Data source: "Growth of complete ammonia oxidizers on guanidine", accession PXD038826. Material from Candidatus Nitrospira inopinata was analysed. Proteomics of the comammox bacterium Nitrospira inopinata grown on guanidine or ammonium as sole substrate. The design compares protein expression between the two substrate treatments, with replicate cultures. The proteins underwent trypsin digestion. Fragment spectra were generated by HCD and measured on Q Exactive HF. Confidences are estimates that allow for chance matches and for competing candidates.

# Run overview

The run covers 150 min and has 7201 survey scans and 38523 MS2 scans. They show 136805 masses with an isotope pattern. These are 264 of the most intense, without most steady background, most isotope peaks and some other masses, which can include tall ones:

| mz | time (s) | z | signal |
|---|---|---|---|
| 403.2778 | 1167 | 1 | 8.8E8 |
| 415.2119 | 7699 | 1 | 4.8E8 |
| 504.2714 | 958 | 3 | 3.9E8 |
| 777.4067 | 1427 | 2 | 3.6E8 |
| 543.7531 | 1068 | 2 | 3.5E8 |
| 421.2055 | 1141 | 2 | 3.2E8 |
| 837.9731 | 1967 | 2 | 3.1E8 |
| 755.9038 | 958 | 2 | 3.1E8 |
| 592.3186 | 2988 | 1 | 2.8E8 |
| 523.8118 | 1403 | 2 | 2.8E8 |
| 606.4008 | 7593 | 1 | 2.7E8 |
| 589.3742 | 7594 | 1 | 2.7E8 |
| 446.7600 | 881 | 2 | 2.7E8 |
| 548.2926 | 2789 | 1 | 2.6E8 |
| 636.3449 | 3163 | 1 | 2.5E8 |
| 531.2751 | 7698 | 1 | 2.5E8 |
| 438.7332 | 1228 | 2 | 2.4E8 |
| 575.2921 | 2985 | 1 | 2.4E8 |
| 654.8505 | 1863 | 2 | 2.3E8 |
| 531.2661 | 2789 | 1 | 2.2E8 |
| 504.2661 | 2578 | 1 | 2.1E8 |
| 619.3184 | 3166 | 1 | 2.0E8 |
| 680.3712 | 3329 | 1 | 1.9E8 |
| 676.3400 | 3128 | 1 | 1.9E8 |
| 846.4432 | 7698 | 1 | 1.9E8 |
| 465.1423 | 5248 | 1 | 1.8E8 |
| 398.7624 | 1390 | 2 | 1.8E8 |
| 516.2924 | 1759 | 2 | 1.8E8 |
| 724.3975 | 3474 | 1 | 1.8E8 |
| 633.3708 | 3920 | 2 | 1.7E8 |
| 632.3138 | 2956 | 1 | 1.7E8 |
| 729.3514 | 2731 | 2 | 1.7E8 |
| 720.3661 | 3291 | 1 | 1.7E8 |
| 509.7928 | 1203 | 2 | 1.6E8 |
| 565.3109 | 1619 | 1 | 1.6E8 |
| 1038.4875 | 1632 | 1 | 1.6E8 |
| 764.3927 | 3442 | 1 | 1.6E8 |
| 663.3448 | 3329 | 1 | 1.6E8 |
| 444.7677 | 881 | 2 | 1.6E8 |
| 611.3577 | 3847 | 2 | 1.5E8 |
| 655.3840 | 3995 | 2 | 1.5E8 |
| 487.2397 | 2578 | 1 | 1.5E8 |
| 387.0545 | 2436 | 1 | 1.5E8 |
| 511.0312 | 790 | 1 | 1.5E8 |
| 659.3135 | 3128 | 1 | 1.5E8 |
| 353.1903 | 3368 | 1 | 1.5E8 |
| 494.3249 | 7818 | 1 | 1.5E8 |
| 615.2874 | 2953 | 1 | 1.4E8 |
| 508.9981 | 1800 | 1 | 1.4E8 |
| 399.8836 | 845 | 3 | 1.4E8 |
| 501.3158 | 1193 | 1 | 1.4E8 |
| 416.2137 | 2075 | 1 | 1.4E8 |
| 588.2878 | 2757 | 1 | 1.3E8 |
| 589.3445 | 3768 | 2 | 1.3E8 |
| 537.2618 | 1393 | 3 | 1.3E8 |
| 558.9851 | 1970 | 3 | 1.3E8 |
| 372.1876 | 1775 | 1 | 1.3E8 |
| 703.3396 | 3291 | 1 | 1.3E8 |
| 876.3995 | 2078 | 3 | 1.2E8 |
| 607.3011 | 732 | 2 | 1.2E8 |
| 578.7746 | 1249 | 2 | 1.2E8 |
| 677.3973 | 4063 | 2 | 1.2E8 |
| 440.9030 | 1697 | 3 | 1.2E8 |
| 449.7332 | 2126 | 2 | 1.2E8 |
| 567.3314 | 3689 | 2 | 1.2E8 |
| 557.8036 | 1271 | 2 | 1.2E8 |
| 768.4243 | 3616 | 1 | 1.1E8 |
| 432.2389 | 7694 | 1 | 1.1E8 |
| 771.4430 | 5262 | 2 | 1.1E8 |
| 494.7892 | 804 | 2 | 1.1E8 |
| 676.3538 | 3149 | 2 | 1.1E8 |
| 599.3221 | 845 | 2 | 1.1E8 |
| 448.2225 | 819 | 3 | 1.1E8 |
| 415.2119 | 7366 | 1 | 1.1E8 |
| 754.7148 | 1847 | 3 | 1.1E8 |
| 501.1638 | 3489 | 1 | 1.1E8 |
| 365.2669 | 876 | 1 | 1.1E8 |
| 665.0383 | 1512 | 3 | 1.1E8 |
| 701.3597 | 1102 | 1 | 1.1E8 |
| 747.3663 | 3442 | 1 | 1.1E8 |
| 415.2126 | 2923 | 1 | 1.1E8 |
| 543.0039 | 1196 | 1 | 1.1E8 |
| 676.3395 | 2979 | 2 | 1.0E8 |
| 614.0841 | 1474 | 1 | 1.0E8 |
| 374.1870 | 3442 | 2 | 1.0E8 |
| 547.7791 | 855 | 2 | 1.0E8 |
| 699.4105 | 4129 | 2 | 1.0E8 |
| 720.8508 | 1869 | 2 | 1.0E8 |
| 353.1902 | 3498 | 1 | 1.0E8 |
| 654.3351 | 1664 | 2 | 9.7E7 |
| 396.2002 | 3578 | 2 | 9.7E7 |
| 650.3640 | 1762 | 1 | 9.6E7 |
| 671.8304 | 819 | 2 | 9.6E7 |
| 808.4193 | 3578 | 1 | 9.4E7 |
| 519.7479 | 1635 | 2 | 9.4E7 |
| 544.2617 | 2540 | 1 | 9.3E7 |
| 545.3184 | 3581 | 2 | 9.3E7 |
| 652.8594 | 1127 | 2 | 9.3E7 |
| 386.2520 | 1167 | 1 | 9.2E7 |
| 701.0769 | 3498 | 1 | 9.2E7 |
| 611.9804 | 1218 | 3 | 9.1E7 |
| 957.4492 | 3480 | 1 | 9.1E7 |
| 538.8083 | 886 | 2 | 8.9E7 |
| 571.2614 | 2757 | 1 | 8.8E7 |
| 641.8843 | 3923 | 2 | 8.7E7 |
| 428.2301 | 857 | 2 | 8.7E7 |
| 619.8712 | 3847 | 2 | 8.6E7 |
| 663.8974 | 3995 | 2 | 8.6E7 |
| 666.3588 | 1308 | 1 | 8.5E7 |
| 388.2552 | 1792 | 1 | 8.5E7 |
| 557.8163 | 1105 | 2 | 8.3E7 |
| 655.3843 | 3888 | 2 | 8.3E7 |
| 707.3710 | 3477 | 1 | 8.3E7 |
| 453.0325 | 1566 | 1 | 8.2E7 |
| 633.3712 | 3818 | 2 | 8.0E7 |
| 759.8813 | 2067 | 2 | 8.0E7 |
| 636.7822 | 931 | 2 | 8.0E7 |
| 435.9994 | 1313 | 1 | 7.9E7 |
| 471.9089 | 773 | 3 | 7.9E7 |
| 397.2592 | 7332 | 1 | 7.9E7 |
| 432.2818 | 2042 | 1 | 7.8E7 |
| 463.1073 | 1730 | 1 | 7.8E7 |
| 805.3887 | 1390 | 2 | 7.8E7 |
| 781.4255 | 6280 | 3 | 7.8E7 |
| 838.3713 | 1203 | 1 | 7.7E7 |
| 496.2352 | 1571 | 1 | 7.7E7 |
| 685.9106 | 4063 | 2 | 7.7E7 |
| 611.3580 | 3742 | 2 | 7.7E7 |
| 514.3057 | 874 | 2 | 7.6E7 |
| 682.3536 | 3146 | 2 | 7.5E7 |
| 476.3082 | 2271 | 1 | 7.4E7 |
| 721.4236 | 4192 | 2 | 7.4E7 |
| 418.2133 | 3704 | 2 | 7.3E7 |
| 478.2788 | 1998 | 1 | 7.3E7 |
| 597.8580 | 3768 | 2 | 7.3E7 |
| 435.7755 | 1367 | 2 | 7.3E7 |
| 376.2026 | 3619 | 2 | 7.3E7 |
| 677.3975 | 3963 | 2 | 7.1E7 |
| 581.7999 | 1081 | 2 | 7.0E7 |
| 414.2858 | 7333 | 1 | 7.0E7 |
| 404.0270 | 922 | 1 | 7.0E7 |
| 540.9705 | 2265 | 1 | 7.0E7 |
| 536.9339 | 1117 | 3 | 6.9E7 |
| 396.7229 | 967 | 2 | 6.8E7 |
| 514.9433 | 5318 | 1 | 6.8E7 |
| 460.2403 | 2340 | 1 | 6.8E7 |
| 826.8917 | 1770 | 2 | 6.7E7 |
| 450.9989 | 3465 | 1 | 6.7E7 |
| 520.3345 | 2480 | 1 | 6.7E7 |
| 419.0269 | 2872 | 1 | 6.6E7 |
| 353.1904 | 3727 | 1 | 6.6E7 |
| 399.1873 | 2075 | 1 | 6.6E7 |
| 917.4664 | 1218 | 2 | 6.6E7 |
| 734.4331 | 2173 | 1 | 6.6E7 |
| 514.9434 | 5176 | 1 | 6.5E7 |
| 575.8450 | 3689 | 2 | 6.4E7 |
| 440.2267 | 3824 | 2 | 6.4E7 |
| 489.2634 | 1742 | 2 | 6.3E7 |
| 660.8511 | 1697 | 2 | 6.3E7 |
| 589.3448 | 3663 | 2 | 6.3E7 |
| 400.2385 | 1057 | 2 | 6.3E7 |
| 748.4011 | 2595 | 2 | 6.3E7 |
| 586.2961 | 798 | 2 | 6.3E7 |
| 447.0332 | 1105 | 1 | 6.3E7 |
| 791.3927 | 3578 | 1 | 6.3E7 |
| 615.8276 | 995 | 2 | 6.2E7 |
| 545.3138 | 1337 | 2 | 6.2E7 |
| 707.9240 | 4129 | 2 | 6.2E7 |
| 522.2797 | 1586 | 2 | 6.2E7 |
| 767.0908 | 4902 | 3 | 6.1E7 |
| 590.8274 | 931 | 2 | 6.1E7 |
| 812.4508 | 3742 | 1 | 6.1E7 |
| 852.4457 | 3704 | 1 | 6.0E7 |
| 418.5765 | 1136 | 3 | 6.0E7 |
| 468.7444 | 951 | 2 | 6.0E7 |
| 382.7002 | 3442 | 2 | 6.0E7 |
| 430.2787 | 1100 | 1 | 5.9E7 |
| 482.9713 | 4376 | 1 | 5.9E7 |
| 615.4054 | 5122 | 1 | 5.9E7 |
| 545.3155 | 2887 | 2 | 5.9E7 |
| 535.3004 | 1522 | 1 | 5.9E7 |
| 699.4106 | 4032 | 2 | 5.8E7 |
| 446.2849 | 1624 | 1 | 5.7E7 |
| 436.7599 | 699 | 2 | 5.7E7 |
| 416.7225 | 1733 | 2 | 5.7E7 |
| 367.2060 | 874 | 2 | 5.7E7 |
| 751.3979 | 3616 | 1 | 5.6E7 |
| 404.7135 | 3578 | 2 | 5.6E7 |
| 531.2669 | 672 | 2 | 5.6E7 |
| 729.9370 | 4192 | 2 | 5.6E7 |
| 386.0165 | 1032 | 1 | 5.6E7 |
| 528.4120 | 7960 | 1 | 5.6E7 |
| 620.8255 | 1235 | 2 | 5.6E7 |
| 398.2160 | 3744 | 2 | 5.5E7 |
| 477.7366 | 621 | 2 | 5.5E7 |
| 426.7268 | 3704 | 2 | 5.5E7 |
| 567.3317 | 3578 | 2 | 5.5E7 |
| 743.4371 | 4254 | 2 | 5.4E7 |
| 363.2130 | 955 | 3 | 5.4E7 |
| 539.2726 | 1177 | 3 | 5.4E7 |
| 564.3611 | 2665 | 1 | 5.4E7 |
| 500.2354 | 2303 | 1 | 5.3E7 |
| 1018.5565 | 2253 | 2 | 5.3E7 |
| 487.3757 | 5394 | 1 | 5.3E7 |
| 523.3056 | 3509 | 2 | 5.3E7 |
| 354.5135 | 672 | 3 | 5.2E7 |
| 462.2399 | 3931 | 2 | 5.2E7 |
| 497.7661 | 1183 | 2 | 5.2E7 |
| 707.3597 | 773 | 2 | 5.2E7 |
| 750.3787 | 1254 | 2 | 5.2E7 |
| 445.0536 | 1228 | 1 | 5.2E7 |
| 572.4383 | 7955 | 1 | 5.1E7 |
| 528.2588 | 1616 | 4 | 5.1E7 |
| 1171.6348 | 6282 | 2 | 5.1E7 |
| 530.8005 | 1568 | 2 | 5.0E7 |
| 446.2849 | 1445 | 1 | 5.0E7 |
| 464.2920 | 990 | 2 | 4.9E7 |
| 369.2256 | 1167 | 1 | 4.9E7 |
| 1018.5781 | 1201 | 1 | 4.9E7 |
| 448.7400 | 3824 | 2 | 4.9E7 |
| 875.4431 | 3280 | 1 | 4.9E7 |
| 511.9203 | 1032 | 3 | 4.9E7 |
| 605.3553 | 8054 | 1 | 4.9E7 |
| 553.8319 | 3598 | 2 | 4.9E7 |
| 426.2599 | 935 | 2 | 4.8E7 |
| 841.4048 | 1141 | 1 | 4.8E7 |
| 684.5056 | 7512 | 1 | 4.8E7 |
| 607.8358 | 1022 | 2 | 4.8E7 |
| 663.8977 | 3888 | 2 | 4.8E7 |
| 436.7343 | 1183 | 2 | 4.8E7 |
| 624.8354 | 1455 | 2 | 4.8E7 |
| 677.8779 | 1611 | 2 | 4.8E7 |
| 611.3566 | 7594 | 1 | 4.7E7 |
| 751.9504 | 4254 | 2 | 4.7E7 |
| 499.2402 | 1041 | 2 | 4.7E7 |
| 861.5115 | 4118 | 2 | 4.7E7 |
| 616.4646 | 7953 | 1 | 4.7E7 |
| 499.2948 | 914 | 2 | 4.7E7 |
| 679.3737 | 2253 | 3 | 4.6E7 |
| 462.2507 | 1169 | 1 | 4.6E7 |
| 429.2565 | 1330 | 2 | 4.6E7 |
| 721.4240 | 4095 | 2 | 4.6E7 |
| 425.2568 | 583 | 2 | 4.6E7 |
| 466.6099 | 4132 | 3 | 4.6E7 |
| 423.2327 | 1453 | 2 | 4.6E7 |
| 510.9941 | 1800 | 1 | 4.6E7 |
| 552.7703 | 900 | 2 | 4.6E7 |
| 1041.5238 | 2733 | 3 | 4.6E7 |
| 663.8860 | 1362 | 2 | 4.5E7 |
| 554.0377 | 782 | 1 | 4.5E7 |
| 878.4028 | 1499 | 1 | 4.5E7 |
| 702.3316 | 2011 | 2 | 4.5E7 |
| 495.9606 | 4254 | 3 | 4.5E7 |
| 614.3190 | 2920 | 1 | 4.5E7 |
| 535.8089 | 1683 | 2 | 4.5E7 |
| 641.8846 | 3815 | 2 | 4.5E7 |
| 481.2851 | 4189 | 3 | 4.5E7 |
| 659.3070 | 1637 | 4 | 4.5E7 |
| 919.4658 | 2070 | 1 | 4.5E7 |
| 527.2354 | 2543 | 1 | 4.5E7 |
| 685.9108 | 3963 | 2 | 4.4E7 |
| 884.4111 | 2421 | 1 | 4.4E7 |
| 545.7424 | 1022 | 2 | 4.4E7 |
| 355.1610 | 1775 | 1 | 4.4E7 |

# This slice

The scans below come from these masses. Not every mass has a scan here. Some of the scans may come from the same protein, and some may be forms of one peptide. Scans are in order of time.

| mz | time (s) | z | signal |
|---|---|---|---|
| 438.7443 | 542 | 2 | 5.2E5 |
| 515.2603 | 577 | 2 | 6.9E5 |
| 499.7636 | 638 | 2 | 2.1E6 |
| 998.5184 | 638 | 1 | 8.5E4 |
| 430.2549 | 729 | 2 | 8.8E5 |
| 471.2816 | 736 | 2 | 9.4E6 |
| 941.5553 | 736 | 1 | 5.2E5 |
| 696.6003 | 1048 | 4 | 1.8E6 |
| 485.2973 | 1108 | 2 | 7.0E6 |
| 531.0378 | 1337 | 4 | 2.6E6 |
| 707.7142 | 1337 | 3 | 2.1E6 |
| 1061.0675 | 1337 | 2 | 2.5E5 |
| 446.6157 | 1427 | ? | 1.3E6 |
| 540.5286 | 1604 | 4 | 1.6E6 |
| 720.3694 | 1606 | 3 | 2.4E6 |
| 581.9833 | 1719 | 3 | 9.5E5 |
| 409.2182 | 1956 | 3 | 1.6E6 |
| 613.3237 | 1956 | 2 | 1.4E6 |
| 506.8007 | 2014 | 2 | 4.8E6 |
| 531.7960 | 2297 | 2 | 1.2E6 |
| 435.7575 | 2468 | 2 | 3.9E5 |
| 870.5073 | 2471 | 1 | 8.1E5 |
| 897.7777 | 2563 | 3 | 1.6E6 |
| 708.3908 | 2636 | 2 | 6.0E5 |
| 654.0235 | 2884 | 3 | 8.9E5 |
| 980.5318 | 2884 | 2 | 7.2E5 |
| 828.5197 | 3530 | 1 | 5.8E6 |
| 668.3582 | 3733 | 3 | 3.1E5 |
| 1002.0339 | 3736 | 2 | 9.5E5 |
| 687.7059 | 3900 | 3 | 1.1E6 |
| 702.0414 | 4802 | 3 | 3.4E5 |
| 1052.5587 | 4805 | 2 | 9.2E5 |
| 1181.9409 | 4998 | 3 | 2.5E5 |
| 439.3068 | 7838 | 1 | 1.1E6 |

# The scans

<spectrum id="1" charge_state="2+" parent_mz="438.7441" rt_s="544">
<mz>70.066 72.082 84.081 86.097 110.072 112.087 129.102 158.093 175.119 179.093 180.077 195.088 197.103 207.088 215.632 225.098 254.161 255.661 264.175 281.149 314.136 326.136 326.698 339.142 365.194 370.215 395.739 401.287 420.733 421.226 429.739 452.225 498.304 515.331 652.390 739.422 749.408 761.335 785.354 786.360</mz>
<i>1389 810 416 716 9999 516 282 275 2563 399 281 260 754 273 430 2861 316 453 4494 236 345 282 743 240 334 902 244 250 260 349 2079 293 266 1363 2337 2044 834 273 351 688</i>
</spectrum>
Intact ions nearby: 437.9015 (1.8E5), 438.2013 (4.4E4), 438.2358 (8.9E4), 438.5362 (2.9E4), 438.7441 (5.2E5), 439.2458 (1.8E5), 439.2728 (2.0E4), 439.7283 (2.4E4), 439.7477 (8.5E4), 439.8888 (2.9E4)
Fragment annotation: {"y1": 175.119, "y3": 401.287, "y4": 515.331, "y5": 652.390, "y5++": 326.698, "y6": 739.422, "y6++": 370.215, "b2": 225.098, "y1-NH3": 158.093, "y4-NH3": 498.304, "b2-H2O": 207.088, "a2": 197.103, "precursor-H2O++": 429.739, "int(SHN)": 339.142, "int(HNI)": 365.194, "int(SHNI)": 452.225, "L/I immonium": 86.097, "H immonium": 110.072, "R-NH3 immonium": 112.087}
Candidate peptides:
- HSHNIIR, 99%

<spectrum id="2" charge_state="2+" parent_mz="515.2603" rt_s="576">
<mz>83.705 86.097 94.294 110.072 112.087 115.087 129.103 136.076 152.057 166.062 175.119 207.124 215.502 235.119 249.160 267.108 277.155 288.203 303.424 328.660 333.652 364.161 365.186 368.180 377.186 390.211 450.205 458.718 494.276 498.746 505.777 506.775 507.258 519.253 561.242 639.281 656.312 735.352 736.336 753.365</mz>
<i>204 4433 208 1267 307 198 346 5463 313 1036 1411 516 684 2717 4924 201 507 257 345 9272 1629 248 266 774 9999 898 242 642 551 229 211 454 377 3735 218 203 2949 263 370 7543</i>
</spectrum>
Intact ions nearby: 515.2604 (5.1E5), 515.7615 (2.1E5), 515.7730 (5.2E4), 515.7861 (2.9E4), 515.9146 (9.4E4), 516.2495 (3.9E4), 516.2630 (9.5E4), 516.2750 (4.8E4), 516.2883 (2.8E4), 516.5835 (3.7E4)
Fragment annotation: {"y1": 175.119, "y3": 390.211, "y4": 519.253, "y5": 656.312, "y5++": 328.660, "y6": 753.365, "y6++": 377.186, "y7++": 458.718, "b2": 277.155, "y5-NH3": 639.281, "y6-H2O": 735.352, "y6-H2O++": 368.180, "y7-NH3++": 450.205, "b6-H2O": 736.336, "a2": 249.160, "int(PH-CO)": 207.124, "int(PH)": 235.119, "int(HE)": 267.108, "int(PHE)": 364.161, "L/I immonium": 86.097, "H immonium": 110.072, "R-NH3 immonium": 112.087, "Y immonium": 136.076}
Candidate peptides:
- IYPHENTR, 99%

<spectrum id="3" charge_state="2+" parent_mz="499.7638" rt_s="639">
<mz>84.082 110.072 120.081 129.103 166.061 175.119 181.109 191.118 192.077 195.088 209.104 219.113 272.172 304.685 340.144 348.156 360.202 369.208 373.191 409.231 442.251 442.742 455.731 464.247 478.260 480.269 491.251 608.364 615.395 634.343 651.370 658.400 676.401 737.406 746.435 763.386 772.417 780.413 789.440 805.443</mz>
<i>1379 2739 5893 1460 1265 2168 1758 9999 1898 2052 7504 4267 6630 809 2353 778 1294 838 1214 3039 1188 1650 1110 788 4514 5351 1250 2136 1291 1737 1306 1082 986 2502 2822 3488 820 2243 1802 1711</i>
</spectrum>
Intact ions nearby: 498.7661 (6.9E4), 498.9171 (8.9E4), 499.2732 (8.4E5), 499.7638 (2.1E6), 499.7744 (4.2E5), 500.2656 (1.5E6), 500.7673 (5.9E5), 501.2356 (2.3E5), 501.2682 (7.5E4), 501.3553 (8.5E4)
Fragment annotation: {"y1": 175.119, "y2": 272.172, "y3": 409.231, "y4": 480.269, "y5": 651.370, "y6": 780.413, "y7++": 464.247, "b2": 219.113, "b3": 348.156, "y5-NH3": 634.343, "y6-NH3": 763.386, "y7-NH3++": 455.731, "a2": 191.118, "precursor-NH3++": 491.251, "int(AH-CO)": 181.109, "int(AH)": 209.104, "H immonium": 110.072, "F immonium": 120.081}
Candidate peptides:
- AFEK(carb)AHPR, 85%
- (carb)-AFEKAHPR, 5%
Positional isomers that this scan does not fully resolve.

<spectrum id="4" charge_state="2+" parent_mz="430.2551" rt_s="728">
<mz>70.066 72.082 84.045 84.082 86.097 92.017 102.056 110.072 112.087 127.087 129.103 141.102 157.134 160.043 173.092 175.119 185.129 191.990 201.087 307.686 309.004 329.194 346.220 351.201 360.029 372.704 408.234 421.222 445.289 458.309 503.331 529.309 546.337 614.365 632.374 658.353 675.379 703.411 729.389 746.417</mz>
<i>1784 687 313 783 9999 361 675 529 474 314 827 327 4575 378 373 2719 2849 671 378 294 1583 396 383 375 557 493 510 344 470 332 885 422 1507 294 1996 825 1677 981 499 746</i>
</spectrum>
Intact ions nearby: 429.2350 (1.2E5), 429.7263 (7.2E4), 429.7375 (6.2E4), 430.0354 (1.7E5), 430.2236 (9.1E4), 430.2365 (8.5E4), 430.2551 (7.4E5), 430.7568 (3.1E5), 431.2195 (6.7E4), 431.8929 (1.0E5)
Fragment annotation: {"y1": 175.119, "y2": 346.220, "y3": 445.289, "y4": 546.337, "y5": 675.379, "y6": 746.417, "b2": 185.129, "y2-NH3": 329.194, "y4-NH3": 529.309, "y5-NH3": 658.353, "y6-NH3": 729.389, "a2": 157.134, "int(AE-CO)": 173.092, "int(AE)": 201.087, "V immonium": 72.082, "E-H2O immonium": 84.045, "L/I immonium": 86.097, "E immonium": 102.056, "R-NH3 immonium": 112.087}
Candidate peptides:
- LAETVK(carb)R, 90%

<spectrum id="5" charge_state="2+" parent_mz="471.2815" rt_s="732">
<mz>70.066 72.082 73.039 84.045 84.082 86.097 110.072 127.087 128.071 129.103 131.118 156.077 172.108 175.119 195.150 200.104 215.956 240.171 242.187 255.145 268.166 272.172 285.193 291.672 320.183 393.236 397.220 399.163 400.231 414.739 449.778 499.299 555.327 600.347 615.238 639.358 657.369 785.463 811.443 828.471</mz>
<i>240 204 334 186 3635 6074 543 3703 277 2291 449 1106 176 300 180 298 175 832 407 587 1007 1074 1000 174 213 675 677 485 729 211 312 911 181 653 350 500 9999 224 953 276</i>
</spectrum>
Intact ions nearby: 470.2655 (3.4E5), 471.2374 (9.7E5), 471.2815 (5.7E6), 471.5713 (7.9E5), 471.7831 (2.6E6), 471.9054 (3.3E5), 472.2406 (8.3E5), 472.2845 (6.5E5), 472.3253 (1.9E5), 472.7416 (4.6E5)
Fragment annotation: {"y1": 175.119, "y2": 272.172, "y3": 400.231, "y4": 499.299, "y5": 600.347, "y6": 657.369, "y7": 828.471, "y7++": 414.739, "b2": 285.193, "y2-NH3": 255.145, "y5-H2O++": 291.672, "y6-H2O": 639.358, "y6-H2O++": 320.183, "y7-NH3": 811.443, "b2-NH3": 268.166, "P immonium": 70.066, "V immonium": 72.082, "Q-NH3 immonium": 84.045, "L/I immonium": 86.097}
Candidate peptides:
- LK(carb)GTVQPR, 85%

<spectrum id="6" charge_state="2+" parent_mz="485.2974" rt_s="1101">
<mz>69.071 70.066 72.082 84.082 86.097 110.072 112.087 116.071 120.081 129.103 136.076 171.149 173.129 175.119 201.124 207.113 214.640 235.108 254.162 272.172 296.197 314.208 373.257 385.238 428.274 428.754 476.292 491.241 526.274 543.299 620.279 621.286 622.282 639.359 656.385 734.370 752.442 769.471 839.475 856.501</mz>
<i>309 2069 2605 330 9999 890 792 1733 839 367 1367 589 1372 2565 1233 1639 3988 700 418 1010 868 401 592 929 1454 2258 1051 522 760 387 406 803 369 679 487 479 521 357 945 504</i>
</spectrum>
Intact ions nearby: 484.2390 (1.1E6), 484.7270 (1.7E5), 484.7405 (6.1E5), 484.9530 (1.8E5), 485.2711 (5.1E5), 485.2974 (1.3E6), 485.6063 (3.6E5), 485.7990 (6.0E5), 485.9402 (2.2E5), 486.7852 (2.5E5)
Fragment annotation: {"y1": 175.119, "y2": 272.172, "y3": 428.274, "y4": 543.299, "y5": 656.385, "y6": 769.471, "y6++": 385.238, "y7": 856.501, "y7++": 428.754, "b2": 201.124, "b3": 314.208, "y2-H2O": 254.162, "y4-NH3": 526.274, "y5-NH3": 639.359, "y6-NH3": 752.442, "y7-NH3": 839.475, "b3-H2O": 296.197, "a2": 173.129, "precursor-H2O++": 476.292, "P immonium": 70.066, "L/I immonium": 86.097, "R-NH3 immonium": 112.087}
Candidate peptides:
- ISLIDRPR, 99%

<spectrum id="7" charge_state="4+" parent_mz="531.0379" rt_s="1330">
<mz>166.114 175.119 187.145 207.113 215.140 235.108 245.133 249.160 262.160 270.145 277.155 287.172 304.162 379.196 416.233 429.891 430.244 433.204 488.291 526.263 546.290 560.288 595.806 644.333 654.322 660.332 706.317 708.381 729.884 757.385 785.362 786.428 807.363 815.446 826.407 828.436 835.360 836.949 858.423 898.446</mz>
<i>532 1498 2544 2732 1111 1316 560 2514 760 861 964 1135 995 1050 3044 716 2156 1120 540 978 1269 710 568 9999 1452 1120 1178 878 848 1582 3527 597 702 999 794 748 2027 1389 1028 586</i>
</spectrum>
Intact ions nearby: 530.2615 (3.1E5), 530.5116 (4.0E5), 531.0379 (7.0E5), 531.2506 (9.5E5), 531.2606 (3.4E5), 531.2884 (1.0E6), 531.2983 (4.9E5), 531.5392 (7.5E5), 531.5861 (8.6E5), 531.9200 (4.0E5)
Fragment annotation: {"y1": 175.119, "y4": 430.244, "y8": 826.407, "y10++": 560.288, "y11++": 595.806, "y12++": 644.333, "y12+++": 429.891, "y13++": 729.884, "y14++": 786.428, "y15++": 836.949, "b2": 235.108, "y15-NH3++": 828.436, "a2": 207.113, "int(TL-CO)": 187.145, "int(TL)": 215.140}
Candidate peptides:
- YATLTLK(carb)PAHRPSPDASPR, 90%

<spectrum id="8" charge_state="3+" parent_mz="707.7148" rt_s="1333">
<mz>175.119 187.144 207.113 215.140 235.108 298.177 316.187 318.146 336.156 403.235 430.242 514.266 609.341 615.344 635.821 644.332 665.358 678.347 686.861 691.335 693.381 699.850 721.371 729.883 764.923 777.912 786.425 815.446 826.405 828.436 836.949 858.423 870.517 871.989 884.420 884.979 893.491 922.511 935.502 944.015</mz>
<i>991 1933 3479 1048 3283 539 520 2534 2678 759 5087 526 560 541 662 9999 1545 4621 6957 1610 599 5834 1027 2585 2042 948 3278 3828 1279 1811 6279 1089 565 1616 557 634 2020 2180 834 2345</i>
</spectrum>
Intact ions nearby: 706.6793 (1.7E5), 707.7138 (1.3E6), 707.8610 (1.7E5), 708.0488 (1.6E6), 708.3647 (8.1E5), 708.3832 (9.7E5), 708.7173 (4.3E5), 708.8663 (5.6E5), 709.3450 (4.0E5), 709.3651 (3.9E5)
The same neutral mass as scan 7, at another charge and at about the same time. Recurring here: scan 7's b2, y1, y4, y8, y12++, y13++, y14++ and y15++.
Fragment annotation: {"y1": 175.119, "y4": 430.242, "y8": 826.405, "y12++": 644.332, "y13++": 729.883, "y14++": 786.425, "y15++": 836.949, "y16++": 893.491, "y17++": 944.015, "b2": 235.108, "b3": 336.156, "y12-NH3++": 635.821, "y13-NH3++": 721.371, "y14-NH3++": 777.912, "y15-NH3++": 828.436, "y16-NH3++": 884.979, "y17-NH3++": 935.502, "b3-H2O": 318.146, "a2": 207.113, "int(TL-CO)": 187.144, "int(TL)": 215.140, "int(TLT-H2O)": 298.177, "int(TLT)": 316.187}
Candidate peptides:
- YATLTLK(carb)PAHRPSPDASPR, 90%

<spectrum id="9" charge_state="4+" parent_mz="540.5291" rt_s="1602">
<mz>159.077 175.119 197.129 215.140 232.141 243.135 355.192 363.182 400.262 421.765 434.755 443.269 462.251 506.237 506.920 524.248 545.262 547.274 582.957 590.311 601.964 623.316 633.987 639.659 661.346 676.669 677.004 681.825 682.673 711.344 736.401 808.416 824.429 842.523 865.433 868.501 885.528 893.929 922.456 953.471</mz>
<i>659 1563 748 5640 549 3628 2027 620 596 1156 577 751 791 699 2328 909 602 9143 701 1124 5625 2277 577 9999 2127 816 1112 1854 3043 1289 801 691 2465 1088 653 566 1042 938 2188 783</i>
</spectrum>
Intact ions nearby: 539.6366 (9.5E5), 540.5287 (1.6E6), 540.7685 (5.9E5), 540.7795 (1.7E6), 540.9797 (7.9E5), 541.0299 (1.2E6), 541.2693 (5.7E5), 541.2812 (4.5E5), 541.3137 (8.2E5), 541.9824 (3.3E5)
Fragment annotation: {"y1": 175.119, "y5++": 355.192, "y9++": 547.274, "y12++": 681.825, "y13+++": 506.920, "y14+++": 545.262, "y15+++": 582.957, "y16+++": 601.964, "y17+++": 639.659, "y18+++": 682.673, "b2": 243.135, "b13++": 661.346, "y16-NH3++": 893.929, "a2": 215.140}
Candidate peptides:
- LELGLDRPGDGPTENRYTR, 98%
Another precursor seems to contribute: SAGGFAQVMGR [z=2] - b2 159.077, y2 232.141, y3 363.182, y4 462.251, y5 590.311, y7 808.416, y8 865.433, y9 922.456

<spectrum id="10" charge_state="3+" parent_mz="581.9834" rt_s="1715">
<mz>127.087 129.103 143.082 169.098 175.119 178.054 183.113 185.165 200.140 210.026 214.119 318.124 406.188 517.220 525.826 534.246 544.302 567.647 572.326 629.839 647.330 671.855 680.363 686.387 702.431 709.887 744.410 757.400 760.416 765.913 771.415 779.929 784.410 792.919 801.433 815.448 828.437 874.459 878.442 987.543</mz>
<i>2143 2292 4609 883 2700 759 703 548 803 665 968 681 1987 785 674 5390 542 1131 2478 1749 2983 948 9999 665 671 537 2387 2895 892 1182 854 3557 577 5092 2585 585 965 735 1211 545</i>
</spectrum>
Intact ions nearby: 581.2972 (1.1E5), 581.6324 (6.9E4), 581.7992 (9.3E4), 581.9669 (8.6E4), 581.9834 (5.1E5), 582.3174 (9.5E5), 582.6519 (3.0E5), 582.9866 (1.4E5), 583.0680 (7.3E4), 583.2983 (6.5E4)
Fragment annotation: {"y1": 175.119, "y3": 406.188, "y4": 534.246, "y5": 647.330, "y6": 760.416, "y7": 874.459, "y8": 987.543, "y9++": 572.326, "y10++": 629.839, "y11++": 680.363, "y12++": 765.913, "y13++": 801.433, "b2": 143.082, "b3": 214.119, "b7": 757.400, "y2-NH3": 318.124, "y4-NH3": 517.220, "y11-NH3++": 671.855, "y13-NH3++": 792.919, "y14-NH3++": 828.437}
Candidate peptides:
- AAAK(carb)TDRLNLLQAC(cam)R, 80%
- (carb)-AAAKTDRLNLLQAC(cam)R, 5%
Positional isomers that this scan does not fully resolve.

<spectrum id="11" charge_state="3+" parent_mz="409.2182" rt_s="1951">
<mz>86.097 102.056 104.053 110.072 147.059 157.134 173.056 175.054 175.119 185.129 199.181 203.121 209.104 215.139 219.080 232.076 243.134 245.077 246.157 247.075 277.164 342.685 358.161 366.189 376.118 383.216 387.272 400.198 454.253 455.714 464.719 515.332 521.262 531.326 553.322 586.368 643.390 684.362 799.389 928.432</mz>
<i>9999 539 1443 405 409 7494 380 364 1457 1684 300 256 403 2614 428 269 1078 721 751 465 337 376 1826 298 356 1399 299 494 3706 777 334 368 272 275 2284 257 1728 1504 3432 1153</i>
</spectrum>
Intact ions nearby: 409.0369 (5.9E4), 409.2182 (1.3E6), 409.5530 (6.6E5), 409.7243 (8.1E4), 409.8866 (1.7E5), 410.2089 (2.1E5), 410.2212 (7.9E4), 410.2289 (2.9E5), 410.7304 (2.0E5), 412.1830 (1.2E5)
Fragment annotation: {"y1": 175.119, "y2": 246.157, "y3": 383.216, "y4": 454.253, "y5": 553.322, "y5++": 277.164, "y6": 684.362, "y6++": 342.685, "y7": 799.389, "y7++": 400.198, "y8": 928.432, "y8++": 464.719, "y9++": 521.262, "b2": 185.129, "y3-NH3": 366.189, "y8-H2O++": 455.714, "a2": 157.134, "int(AH)": 209.104, "int(LE-CO)": 215.139, "int(DM-CO)": 219.080, "int(LE)": 243.134, "int(ED)": 245.077, "int(DM)": 247.075, "int(LED)": 358.161, "int(EDM)": 376.118, "L/I immonium": 86.097, "E immonium": 102.056, "M immonium": 104.053, "H immonium": 110.072}
Candidate peptides:
- AILEDMVAHAR, 99%

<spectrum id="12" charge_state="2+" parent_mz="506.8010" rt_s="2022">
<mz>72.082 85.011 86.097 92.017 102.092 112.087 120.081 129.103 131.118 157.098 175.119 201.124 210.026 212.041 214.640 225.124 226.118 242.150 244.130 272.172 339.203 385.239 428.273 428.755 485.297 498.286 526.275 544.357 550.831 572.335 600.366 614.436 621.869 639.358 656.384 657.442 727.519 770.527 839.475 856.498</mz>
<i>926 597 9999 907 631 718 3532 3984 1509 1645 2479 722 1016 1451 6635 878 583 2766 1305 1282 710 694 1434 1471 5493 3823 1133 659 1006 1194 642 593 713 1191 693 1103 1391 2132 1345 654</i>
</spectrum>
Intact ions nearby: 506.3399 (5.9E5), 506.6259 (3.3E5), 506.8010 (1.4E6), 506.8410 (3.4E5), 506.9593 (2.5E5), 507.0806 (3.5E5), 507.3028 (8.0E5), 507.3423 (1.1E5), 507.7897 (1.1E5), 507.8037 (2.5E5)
Compared with scan 6, the neutral mass is about 43.01 Da heavier. The peaks in common include scan 6's y1, y2, y3, y5, y6++, y7 and y7++. Shifted by that mass: scan 6's b2 to 244.130.
Fragment annotation: {"y1": 175.119, "y2": 272.172, "y3": 428.273, "y5": 656.384, "y6++": 385.239, "y7": 856.498, "y7++": 428.755, "b1": 157.098, "b2": 244.130, "y4-NH3": 526.275, "y5-NH3": 639.358, "y7-NH3": 839.475, "b2-H2O": 226.118, "b3-H2O": 339.203, "a1": 129.103, "precursor-NH3++": 498.286, "int(SL)": 201.124, "L/I immonium": 86.097, "R-NH3 immonium": 112.087}
Candidate peptides:
- (carb)-ISLIDRPR, 90%

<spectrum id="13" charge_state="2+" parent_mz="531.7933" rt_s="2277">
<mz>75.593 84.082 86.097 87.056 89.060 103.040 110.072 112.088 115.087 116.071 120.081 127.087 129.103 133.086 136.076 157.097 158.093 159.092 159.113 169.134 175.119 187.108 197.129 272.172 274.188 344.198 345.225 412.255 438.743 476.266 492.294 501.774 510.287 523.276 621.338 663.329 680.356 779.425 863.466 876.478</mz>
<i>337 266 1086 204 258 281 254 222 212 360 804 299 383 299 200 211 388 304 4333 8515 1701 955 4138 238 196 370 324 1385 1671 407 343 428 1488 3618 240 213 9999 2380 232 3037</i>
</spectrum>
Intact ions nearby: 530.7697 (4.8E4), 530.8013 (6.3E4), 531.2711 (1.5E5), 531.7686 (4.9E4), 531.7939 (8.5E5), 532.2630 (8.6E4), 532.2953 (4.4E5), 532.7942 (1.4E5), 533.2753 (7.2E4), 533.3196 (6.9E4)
Fragment annotation: {"y1": 175.119, "y2": 274.188, "y3": 345.225, "y4": 476.266, "y6": 680.356, "y7": 779.425, "y8": 876.478, "y8++": 438.743, "b2": 187.108, "y1-NH3": 158.093, "y6-NH3": 663.329, "a2": 159.113, "precursor-NH3++": 523.276, "int(VP-CO)": 169.134, "int(VP)": 197.129, "int(PVF)": 344.198, "R-NH3 immonium": 112.088, "F immonium": 120.081}
Candidate peptides:
- SVPVFGMAVR, 99%

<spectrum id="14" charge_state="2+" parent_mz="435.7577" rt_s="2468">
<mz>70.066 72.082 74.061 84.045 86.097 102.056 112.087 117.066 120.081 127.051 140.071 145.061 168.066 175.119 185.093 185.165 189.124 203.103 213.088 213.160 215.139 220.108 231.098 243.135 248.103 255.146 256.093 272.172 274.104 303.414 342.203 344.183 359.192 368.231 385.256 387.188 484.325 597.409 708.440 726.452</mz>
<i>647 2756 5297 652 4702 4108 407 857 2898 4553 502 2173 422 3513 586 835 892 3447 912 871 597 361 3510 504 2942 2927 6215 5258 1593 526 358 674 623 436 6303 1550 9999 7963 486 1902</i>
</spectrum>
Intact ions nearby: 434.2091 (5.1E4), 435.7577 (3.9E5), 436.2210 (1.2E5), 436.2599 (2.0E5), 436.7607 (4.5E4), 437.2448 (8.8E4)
Fragment annotation: {"y1": 175.119, "y2": 272.172, "y3": 385.256, "y4": 484.325, "y5": 597.409, "y6": 726.452, "b1": 145.061, "b2": 274.104, "b3": 387.188, "y2-NH3": 255.146, "y3-NH3": 368.231, "y6-H2O": 708.440, "b2-H2O": 256.093, "a1": 117.066, "a3": 359.192, "int(LV-CO)": 185.165, "int(LV)": 213.160, "int(EL-CO)": 215.139, "int(EL)": 243.135, "int(ELV)": 342.203, "P immonium": 70.066, "V immonium": 72.082, "T immonium": 74.061, "E-H2O immonium": 84.045, "L/I immonium": 86.097, "E immonium": 102.056, "R-NH3 immonium": 112.087}
Candidate peptides:
- (carb)-TELVIPR, 90%

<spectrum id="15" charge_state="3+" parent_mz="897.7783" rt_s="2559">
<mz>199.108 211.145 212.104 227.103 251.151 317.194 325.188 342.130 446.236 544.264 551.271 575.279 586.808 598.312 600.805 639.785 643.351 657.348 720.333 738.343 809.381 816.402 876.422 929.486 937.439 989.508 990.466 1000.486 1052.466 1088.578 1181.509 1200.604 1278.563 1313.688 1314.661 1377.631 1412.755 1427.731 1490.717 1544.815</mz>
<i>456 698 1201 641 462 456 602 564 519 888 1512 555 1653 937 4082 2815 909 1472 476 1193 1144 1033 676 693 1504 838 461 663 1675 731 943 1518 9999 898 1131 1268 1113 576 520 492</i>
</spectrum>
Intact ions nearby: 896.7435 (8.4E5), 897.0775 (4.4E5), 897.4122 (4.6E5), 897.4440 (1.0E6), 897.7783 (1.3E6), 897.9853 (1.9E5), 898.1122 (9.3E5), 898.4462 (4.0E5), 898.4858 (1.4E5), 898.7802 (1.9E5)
Fragment annotation: {"y3": 317.194, "y4": 446.236, "y5": 575.279, "y6": 738.343, "y7": 809.381, "y8": 937.439, "y9": 1052.466, "y10": 1181.509, "y11": 1278.563, "y11++": 639.785, "y12": 1377.631, "y13": 1490.717, "b2": 211.145, "b3": 325.188, "b8": 816.402, "b9": 929.486, "b11++": 551.271, "b12": 1200.604, "b12++": 600.805, "b13": 1313.688, "b13++": 657.348, "b14": 1412.755, "y6-H2O": 720.333, "int(PE-CO)": 199.108, "int(PN)": 212.104, "int(PE)": 227.103, "int(HI)": 251.151, "int(PED)": 342.130}
Candidate peptides:
- LPNPGEAHIN(deam)GVIVPEDQAYEEAAR as its M+1 isotope, 90%

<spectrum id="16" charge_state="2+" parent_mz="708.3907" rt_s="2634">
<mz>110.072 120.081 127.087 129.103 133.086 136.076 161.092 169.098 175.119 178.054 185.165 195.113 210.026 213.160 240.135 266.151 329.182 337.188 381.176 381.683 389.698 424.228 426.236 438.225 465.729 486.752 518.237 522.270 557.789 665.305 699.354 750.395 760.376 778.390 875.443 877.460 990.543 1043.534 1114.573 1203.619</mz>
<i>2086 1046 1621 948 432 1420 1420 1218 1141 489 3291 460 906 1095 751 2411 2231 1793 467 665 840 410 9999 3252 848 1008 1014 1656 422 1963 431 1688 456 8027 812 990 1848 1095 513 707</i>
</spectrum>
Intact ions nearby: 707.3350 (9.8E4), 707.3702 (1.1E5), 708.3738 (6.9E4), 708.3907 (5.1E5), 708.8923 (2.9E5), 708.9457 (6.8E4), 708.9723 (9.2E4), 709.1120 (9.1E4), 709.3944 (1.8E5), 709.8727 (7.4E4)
Fragment annotation: {"y2": 161.092, "y4": 329.182, "y5": 426.236, "y12": 1203.619, "b2": 213.160, "b8": 877.460, "b9": 990.543, "a2": 185.165, "int(PAA)": 240.135, "int(PPA)": 266.151, "int(PPAA)": 337.188, "int(PGPE)": 381.176, "int(PGPEH)": 518.237, "int(PGPEHF)": 665.305, "H immonium": 110.072, "F immonium": 120.081}
Candidate peptides:
- VLPGPEHFLPPAAA, 80%

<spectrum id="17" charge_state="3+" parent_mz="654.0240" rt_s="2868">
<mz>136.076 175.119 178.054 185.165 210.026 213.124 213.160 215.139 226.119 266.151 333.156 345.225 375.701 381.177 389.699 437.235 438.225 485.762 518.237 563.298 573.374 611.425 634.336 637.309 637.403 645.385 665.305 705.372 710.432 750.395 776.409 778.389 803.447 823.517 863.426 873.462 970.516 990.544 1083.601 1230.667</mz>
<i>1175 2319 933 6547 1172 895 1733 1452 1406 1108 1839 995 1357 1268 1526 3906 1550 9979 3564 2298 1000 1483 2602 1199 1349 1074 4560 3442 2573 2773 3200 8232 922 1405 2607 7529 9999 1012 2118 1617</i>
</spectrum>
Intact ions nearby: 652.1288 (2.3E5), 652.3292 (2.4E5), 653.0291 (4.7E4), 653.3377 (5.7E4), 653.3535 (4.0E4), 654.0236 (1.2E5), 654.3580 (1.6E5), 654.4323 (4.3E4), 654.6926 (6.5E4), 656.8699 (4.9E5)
Fragment annotation: {"y1": 175.119, "y3": 345.225, "y5": 563.298, "y6": 634.336, "y7": 705.372, "y8": 776.409, "y9": 873.462, "y9++": 437.235, "y10": 970.516, "y10++": 485.762, "y11": 1083.601, "y12": 1230.667, "b2": 213.160, "b9": 990.544, "a2": 185.165, "int(PPA)": 266.151, "int(PGPE)": 381.177, "int(PGPEH)": 518.237, "int(PGPEHF)": 665.305}
Candidate peptides:
- VLPGPEHFLPPAAASMGIR, 99%

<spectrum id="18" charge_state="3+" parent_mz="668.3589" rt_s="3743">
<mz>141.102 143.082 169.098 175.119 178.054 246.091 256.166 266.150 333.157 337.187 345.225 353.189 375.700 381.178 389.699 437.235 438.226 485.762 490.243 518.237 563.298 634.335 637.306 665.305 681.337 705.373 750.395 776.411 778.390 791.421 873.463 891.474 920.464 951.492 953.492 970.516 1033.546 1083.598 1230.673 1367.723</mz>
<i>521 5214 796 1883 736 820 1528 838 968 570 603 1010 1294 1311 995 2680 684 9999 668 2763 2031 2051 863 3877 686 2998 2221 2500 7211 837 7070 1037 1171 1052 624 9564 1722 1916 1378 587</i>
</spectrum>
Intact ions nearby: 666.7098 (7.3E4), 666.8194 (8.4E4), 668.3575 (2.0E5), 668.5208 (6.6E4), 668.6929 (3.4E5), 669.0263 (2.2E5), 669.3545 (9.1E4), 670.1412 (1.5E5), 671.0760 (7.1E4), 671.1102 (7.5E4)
Against scan 17, the neutral mass is about 43.00 Da heavier. Shared peaks include that scan's y7, y8, y9, y9++, y10, y10++, y11 and y12. Moved by the same mass: scan 17's b2 to 256.166, b9 to 1033.546.
Fragment annotation: {"y1": 175.119, "y3": 345.225, "y5": 563.298, "y6": 634.335, "y7": 705.373, "y7++": 353.189, "y8": 776.411, "y9": 873.463, "y9++": 437.235, "y10": 970.516, "y10++": 485.762, "y11": 1083.598, "y12": 1230.673, "y13": 1367.723, "b1": 143.082, "b2": 256.166, "b8": 920.464, "b9": 1033.546, "y10-NH3": 953.492, "int(PA-CO)": 141.102, "int(PA)": 169.098, "int(PPA)": 266.150, "int(PPAA)": 337.187, "int(PGPE)": 381.178, "int(PGPEH)": 518.237, "int(PGPEHF)": 665.305}
Candidate peptides:
- (carb)-VLPGPEHFLPPAAASMGIR, 90%

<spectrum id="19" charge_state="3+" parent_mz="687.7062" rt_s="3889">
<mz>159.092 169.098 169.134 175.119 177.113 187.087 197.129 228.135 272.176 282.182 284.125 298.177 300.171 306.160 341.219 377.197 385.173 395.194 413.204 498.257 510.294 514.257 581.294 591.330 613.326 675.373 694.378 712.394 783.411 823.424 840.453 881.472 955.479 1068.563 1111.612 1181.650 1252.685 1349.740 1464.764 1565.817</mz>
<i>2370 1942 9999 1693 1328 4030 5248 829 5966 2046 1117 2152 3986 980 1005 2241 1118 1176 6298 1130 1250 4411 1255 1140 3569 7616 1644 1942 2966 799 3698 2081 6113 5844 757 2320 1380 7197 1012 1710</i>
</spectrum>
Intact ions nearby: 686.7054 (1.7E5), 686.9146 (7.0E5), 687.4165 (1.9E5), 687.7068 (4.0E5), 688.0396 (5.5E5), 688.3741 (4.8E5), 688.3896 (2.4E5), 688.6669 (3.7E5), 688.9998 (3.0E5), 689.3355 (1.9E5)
Fragment annotation: {"y1": 175.119, "y2": 306.160, "y3": 377.197, "y4": 514.257, "y5": 613.326, "y6": 712.394, "y7": 840.453, "y8": 955.479, "y9": 1068.563, "y10": 1181.650, "y10++": 591.330, "y11": 1252.685, "y12": 1349.740, "y12++": 675.373, "y13": 1464.764, "y14": 1565.817, "y14++": 783.411, "y16++": 881.472, "b2": 300.171, "y7-NH3": 823.424, "a2": 272.176, "int(PA)": 169.098, "int(PV-CO)": 169.134, "int(PV)": 197.129, "int(QV)": 228.135, "int(PAL)": 282.182, "int(DPA)": 284.125, "int(PVT)": 298.177, "int(TDPA)": 385.173, "int(PVTD)": 413.204, "int(PALLD)": 510.294, "int(PVTDPA)": 581.294, "W immonium": 159.092}
Candidate peptides:
- LWPVTDPALLDQVVHAMR, 99%

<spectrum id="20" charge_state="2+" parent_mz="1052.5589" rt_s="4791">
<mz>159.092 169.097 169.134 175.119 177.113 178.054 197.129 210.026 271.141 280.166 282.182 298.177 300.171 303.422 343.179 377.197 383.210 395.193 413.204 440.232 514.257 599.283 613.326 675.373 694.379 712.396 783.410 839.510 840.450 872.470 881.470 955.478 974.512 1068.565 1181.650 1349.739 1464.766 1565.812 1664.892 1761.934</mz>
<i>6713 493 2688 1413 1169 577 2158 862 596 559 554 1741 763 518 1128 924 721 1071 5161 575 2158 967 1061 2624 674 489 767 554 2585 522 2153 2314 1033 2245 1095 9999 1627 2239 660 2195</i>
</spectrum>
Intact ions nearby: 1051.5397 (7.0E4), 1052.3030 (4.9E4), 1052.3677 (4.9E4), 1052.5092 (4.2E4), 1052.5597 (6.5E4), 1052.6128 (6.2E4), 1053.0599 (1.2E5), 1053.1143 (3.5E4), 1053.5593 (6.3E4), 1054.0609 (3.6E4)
Relative to scan 19, the neutral mass is about 43.01 Da heavier. Recurring here: scan 19's y9, y10, y12, y12++, y13, y14, y14++ and y16++. Moved by the same mass: that scan's b2 to 343.179.
Fragment annotation: {"y1": 175.119, "y3": 377.197, "y4": 514.257, "y5": 613.326, "y6": 712.396, "y7": 840.450, "y8": 955.478, "y9": 1068.565, "y10": 1181.650, "y12": 1349.739, "y12++": 675.373, "y13": 1464.766, "y14": 1565.812, "y14++": 783.410, "y15": 1664.892, "y16": 1761.934, "y16++": 881.470, "y17++": 974.512, "b2": 343.179, "b3": 440.232, "y16-H2O++": 872.470, "int(PA)": 169.097, "int(PV-CO)": 169.134, "int(PV)": 197.129, "int(PVT-H2O)": 280.166, "int(PAL)": 282.182, "int(PVT)": 298.177, "int(WPV)": 383.210, "int(PVTD)": 413.204, "W immonium": 159.092}
Candidate peptides:
- (carb)-LWPVTDPALLDQVVHAMR, 85%

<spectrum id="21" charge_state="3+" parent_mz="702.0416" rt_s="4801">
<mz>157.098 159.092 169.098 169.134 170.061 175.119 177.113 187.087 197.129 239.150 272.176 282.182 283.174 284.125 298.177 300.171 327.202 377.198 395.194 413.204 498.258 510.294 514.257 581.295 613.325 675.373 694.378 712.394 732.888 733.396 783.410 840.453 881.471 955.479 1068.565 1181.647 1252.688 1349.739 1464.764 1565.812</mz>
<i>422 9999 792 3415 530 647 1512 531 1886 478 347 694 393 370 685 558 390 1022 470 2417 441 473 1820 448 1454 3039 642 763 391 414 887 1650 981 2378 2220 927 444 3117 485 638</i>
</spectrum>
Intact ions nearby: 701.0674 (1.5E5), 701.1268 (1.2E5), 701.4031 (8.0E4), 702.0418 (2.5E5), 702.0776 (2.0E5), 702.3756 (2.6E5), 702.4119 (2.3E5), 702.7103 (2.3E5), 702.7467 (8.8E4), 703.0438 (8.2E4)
Same neutral mass as scan 20, at another charge and at about the same time. The peaks in common include scan 20's y9, y10, y12, y12++, y13, y14, y14++ and y16++.
Fragment annotation: {"y1": 175.119, "y3": 377.198, "y4": 514.257, "y5": 613.325, "y6": 712.394, "y7": 840.453, "y8": 955.479, "y9": 1068.565, "y10": 1181.647, "y11": 1252.688, "y12": 1349.739, "y12++": 675.373, "y13": 1464.764, "y13++": 732.888, "y14": 1565.812, "y14++": 783.410, "y16++": 881.471, "b1": 157.098, "int(PA)": 169.098, "int(PV-CO)": 169.134, "int(PV)": 197.129, "int(PAL)": 282.182, "int(DPA)": 284.125, "int(PVT)": 298.177, "int(QVV)": 327.202, "int(PVTD)": 413.204, "int(PALLD)": 510.294, "int(PVTDPA)": 581.295, "W immonium": 159.092}
Candidate peptides:
- (carb)-LWPVTDPALLDQVVHAMR, 85%

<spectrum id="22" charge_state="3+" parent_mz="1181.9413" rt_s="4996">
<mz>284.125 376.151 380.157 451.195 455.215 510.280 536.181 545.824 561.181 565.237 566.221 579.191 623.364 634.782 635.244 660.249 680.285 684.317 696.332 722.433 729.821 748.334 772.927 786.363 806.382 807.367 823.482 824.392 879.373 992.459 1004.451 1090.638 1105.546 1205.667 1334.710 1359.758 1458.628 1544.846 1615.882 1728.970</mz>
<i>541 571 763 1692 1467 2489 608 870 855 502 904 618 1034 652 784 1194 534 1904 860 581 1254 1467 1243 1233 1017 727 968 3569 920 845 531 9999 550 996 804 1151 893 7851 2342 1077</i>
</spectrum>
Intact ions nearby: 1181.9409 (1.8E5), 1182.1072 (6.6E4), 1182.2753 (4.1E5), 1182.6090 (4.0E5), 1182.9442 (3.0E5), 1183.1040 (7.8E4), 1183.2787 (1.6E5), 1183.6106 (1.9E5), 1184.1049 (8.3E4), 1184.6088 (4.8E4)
Fragment annotation: {"y4": 510.280, "y5": 623.364, "y6": 722.433, "y7": 823.482, "y10": 1090.638, "y10++": 545.824, "y11": 1205.667, "y12": 1334.710, "y14": 1544.846, "y14++": 772.927, "y15": 1615.882, "y16": 1728.970, "b8": 696.332, "b9": 824.392, "b14": 1458.628, "b5-NH3": 380.157, "b6-NH3": 451.195, "b7-H2O": 565.237, "b7-NH3": 566.221, "b9-H2O": 806.382, "b9-NH3": 807.367, "int(PAD)": 284.125, "int(PYD)": 376.151, "int(PLED)": 455.215, "int(PYDC(cam))": 536.181, "int(PYDC(cam)VL)": 748.334}
Candidate peptides:
- QGGGPADLQPYDC(cam)VLMLLAPLEDPGLTVLPTHR, 90%

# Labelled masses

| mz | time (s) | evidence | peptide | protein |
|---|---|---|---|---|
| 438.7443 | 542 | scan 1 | HSHNIIR | DUF1015 domain-containing protein (A0A0S4KVC5) |
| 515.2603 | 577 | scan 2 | IYPHENTR | DUF1015 domain-containing protein (A0A0S4KVC5) |
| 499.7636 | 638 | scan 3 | AFEK(carb)AHPR (site uncertain) | Putative Phosphate-binding protein PstS (A0A0S4KTT4) |
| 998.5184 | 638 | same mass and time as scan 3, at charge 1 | AFEK(carb)AHPR (site uncertain) | Putative Phosphate-binding protein PstS (A0A0S4KTT4) |
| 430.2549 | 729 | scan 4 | LAETVK(carb)R | porD |
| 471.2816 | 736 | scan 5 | LK(carb)GTVQPR | porD |
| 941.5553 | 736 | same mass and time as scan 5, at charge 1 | LK(carb)GTVQPR | porD |
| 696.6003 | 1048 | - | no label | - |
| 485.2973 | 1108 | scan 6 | ISLIDRPR | Putative Phosphate-binding protein PstS (A0A0S4KTT4) |
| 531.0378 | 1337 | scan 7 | YATLTLK(carb)PAHRPSPDASPR | DUF1015 domain-containing protein (A0A0S4KVC5) |
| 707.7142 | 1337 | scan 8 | YATLTLK(carb)PAHRPSPDASPR | DUF1015 domain-containing protein (A0A0S4KVC5) |
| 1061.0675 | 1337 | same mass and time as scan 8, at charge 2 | YATLTLK(carb)PAHRPSPDASPR | DUF1015 domain-containing protein (A0A0S4KVC5) |
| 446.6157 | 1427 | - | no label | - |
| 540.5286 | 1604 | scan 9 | LELGLDRPGDGPTENRYTR | DUF1015 domain-containing protein (A0A0S4KVC5) |
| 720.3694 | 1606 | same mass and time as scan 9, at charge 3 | LELGLDRPGDGPTENRYTR | DUF1015 domain-containing protein (A0A0S4KVC5) |
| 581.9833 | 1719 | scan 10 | AAAK(carb)TDRLNLLQAC(cam)R (site uncertain) | DUF1015 domain-containing protein (A0A0S4KVC5) |
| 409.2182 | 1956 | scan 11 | AILEDMVAHAR | MPN domain-containing protein (A0A0S4KUC3) |
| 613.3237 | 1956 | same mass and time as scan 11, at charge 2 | AILEDMVAHAR | MPN domain-containing protein (A0A0S4KUC3) |
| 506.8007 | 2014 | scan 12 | (carb)-ISLIDRPR | Putative Phosphate-binding protein PstS (A0A0S4KTT4) |
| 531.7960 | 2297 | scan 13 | SVPVFGMAVR | DUF1015 domain-containing protein (A0A0S4KVC5) |
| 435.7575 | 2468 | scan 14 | (carb)-TELVIPR | MPN domain-containing protein (A0A0S4KUC3) |
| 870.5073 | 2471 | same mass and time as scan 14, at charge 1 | (carb)-TELVIPR | MPN domain-containing protein (A0A0S4KUC3) |
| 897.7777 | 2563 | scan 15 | LPNPGEAHIN(deam)GVIVPEDQAYEEAAR as its M+1 isotope | porD |
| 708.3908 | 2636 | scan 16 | VLPGPEHFLPPAAA (uncertain) | porD, if the peptide is right |
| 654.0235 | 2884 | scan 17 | VLPGPEHFLPPAAASMGIR | porD |
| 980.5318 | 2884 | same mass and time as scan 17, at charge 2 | VLPGPEHFLPPAAASMGIR | porD |
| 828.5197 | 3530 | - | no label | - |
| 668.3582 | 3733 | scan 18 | (carb)-VLPGPEHFLPPAAASMGIR | porD |
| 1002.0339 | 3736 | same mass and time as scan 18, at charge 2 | (carb)-VLPGPEHFLPPAAASMGIR | porD |
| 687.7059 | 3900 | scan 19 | LWPVTDPALLDQVVHAMR | DUF1015 domain-containing protein (A0A0S4KVC5) |
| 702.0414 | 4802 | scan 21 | (carb)-LWPVTDPALLDQVVHAMR | DUF1015 domain-containing protein (A0A0S4KVC5) |
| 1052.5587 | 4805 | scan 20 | (carb)-LWPVTDPALLDQVVHAMR | DUF1015 domain-containing protein (A0A0S4KVC5) |
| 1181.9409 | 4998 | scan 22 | QGGGPADLQPYDC(cam)VLMLLAPLEDPGLTVLPTHR | DUF1015 domain-containing protein (A0A0S4KVC5) |
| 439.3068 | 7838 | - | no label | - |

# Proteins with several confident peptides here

- Scans 1, 2, 7, 8, 9, 10, 13, 19, 20, 21 and 22: 8 peptides of DUF1015 domain-containing protein (NITINOP_3382, A0A0S4KVC5, Candidatus Nitrospira). These scans cover residues 43-68, 128-150, 194-211, 236-268, 317-326 and 331-349 of its 439 residues.
- Scans 3, 6 and 12: 2 peptides of Putative Phosphate-binding protein PstS (NITINOP_2211, A0A0S4KTT4, Candidatus Nitrospira). These scans cover residues 49-56 and 139-146 of its 273 residues.
- Scans 4, 5, 15, 17 and 18: 4 peptides of Pyruvate:ferredoxin oxidoreductase, delta subunit (porD, A0A0S4KTY3, Candidatus Nitrospira). These scans cover residues 6-49 and 187-201 of its 207 residues. Scan 16 may belong here too.
- Scans 11 and 14: 2 peptides of MPN domain-containing protein (NITINOP_3047, A0A0S4KUC3, Candidatus Nitrospira). These scans cover residues 2-19 of its 169 residues.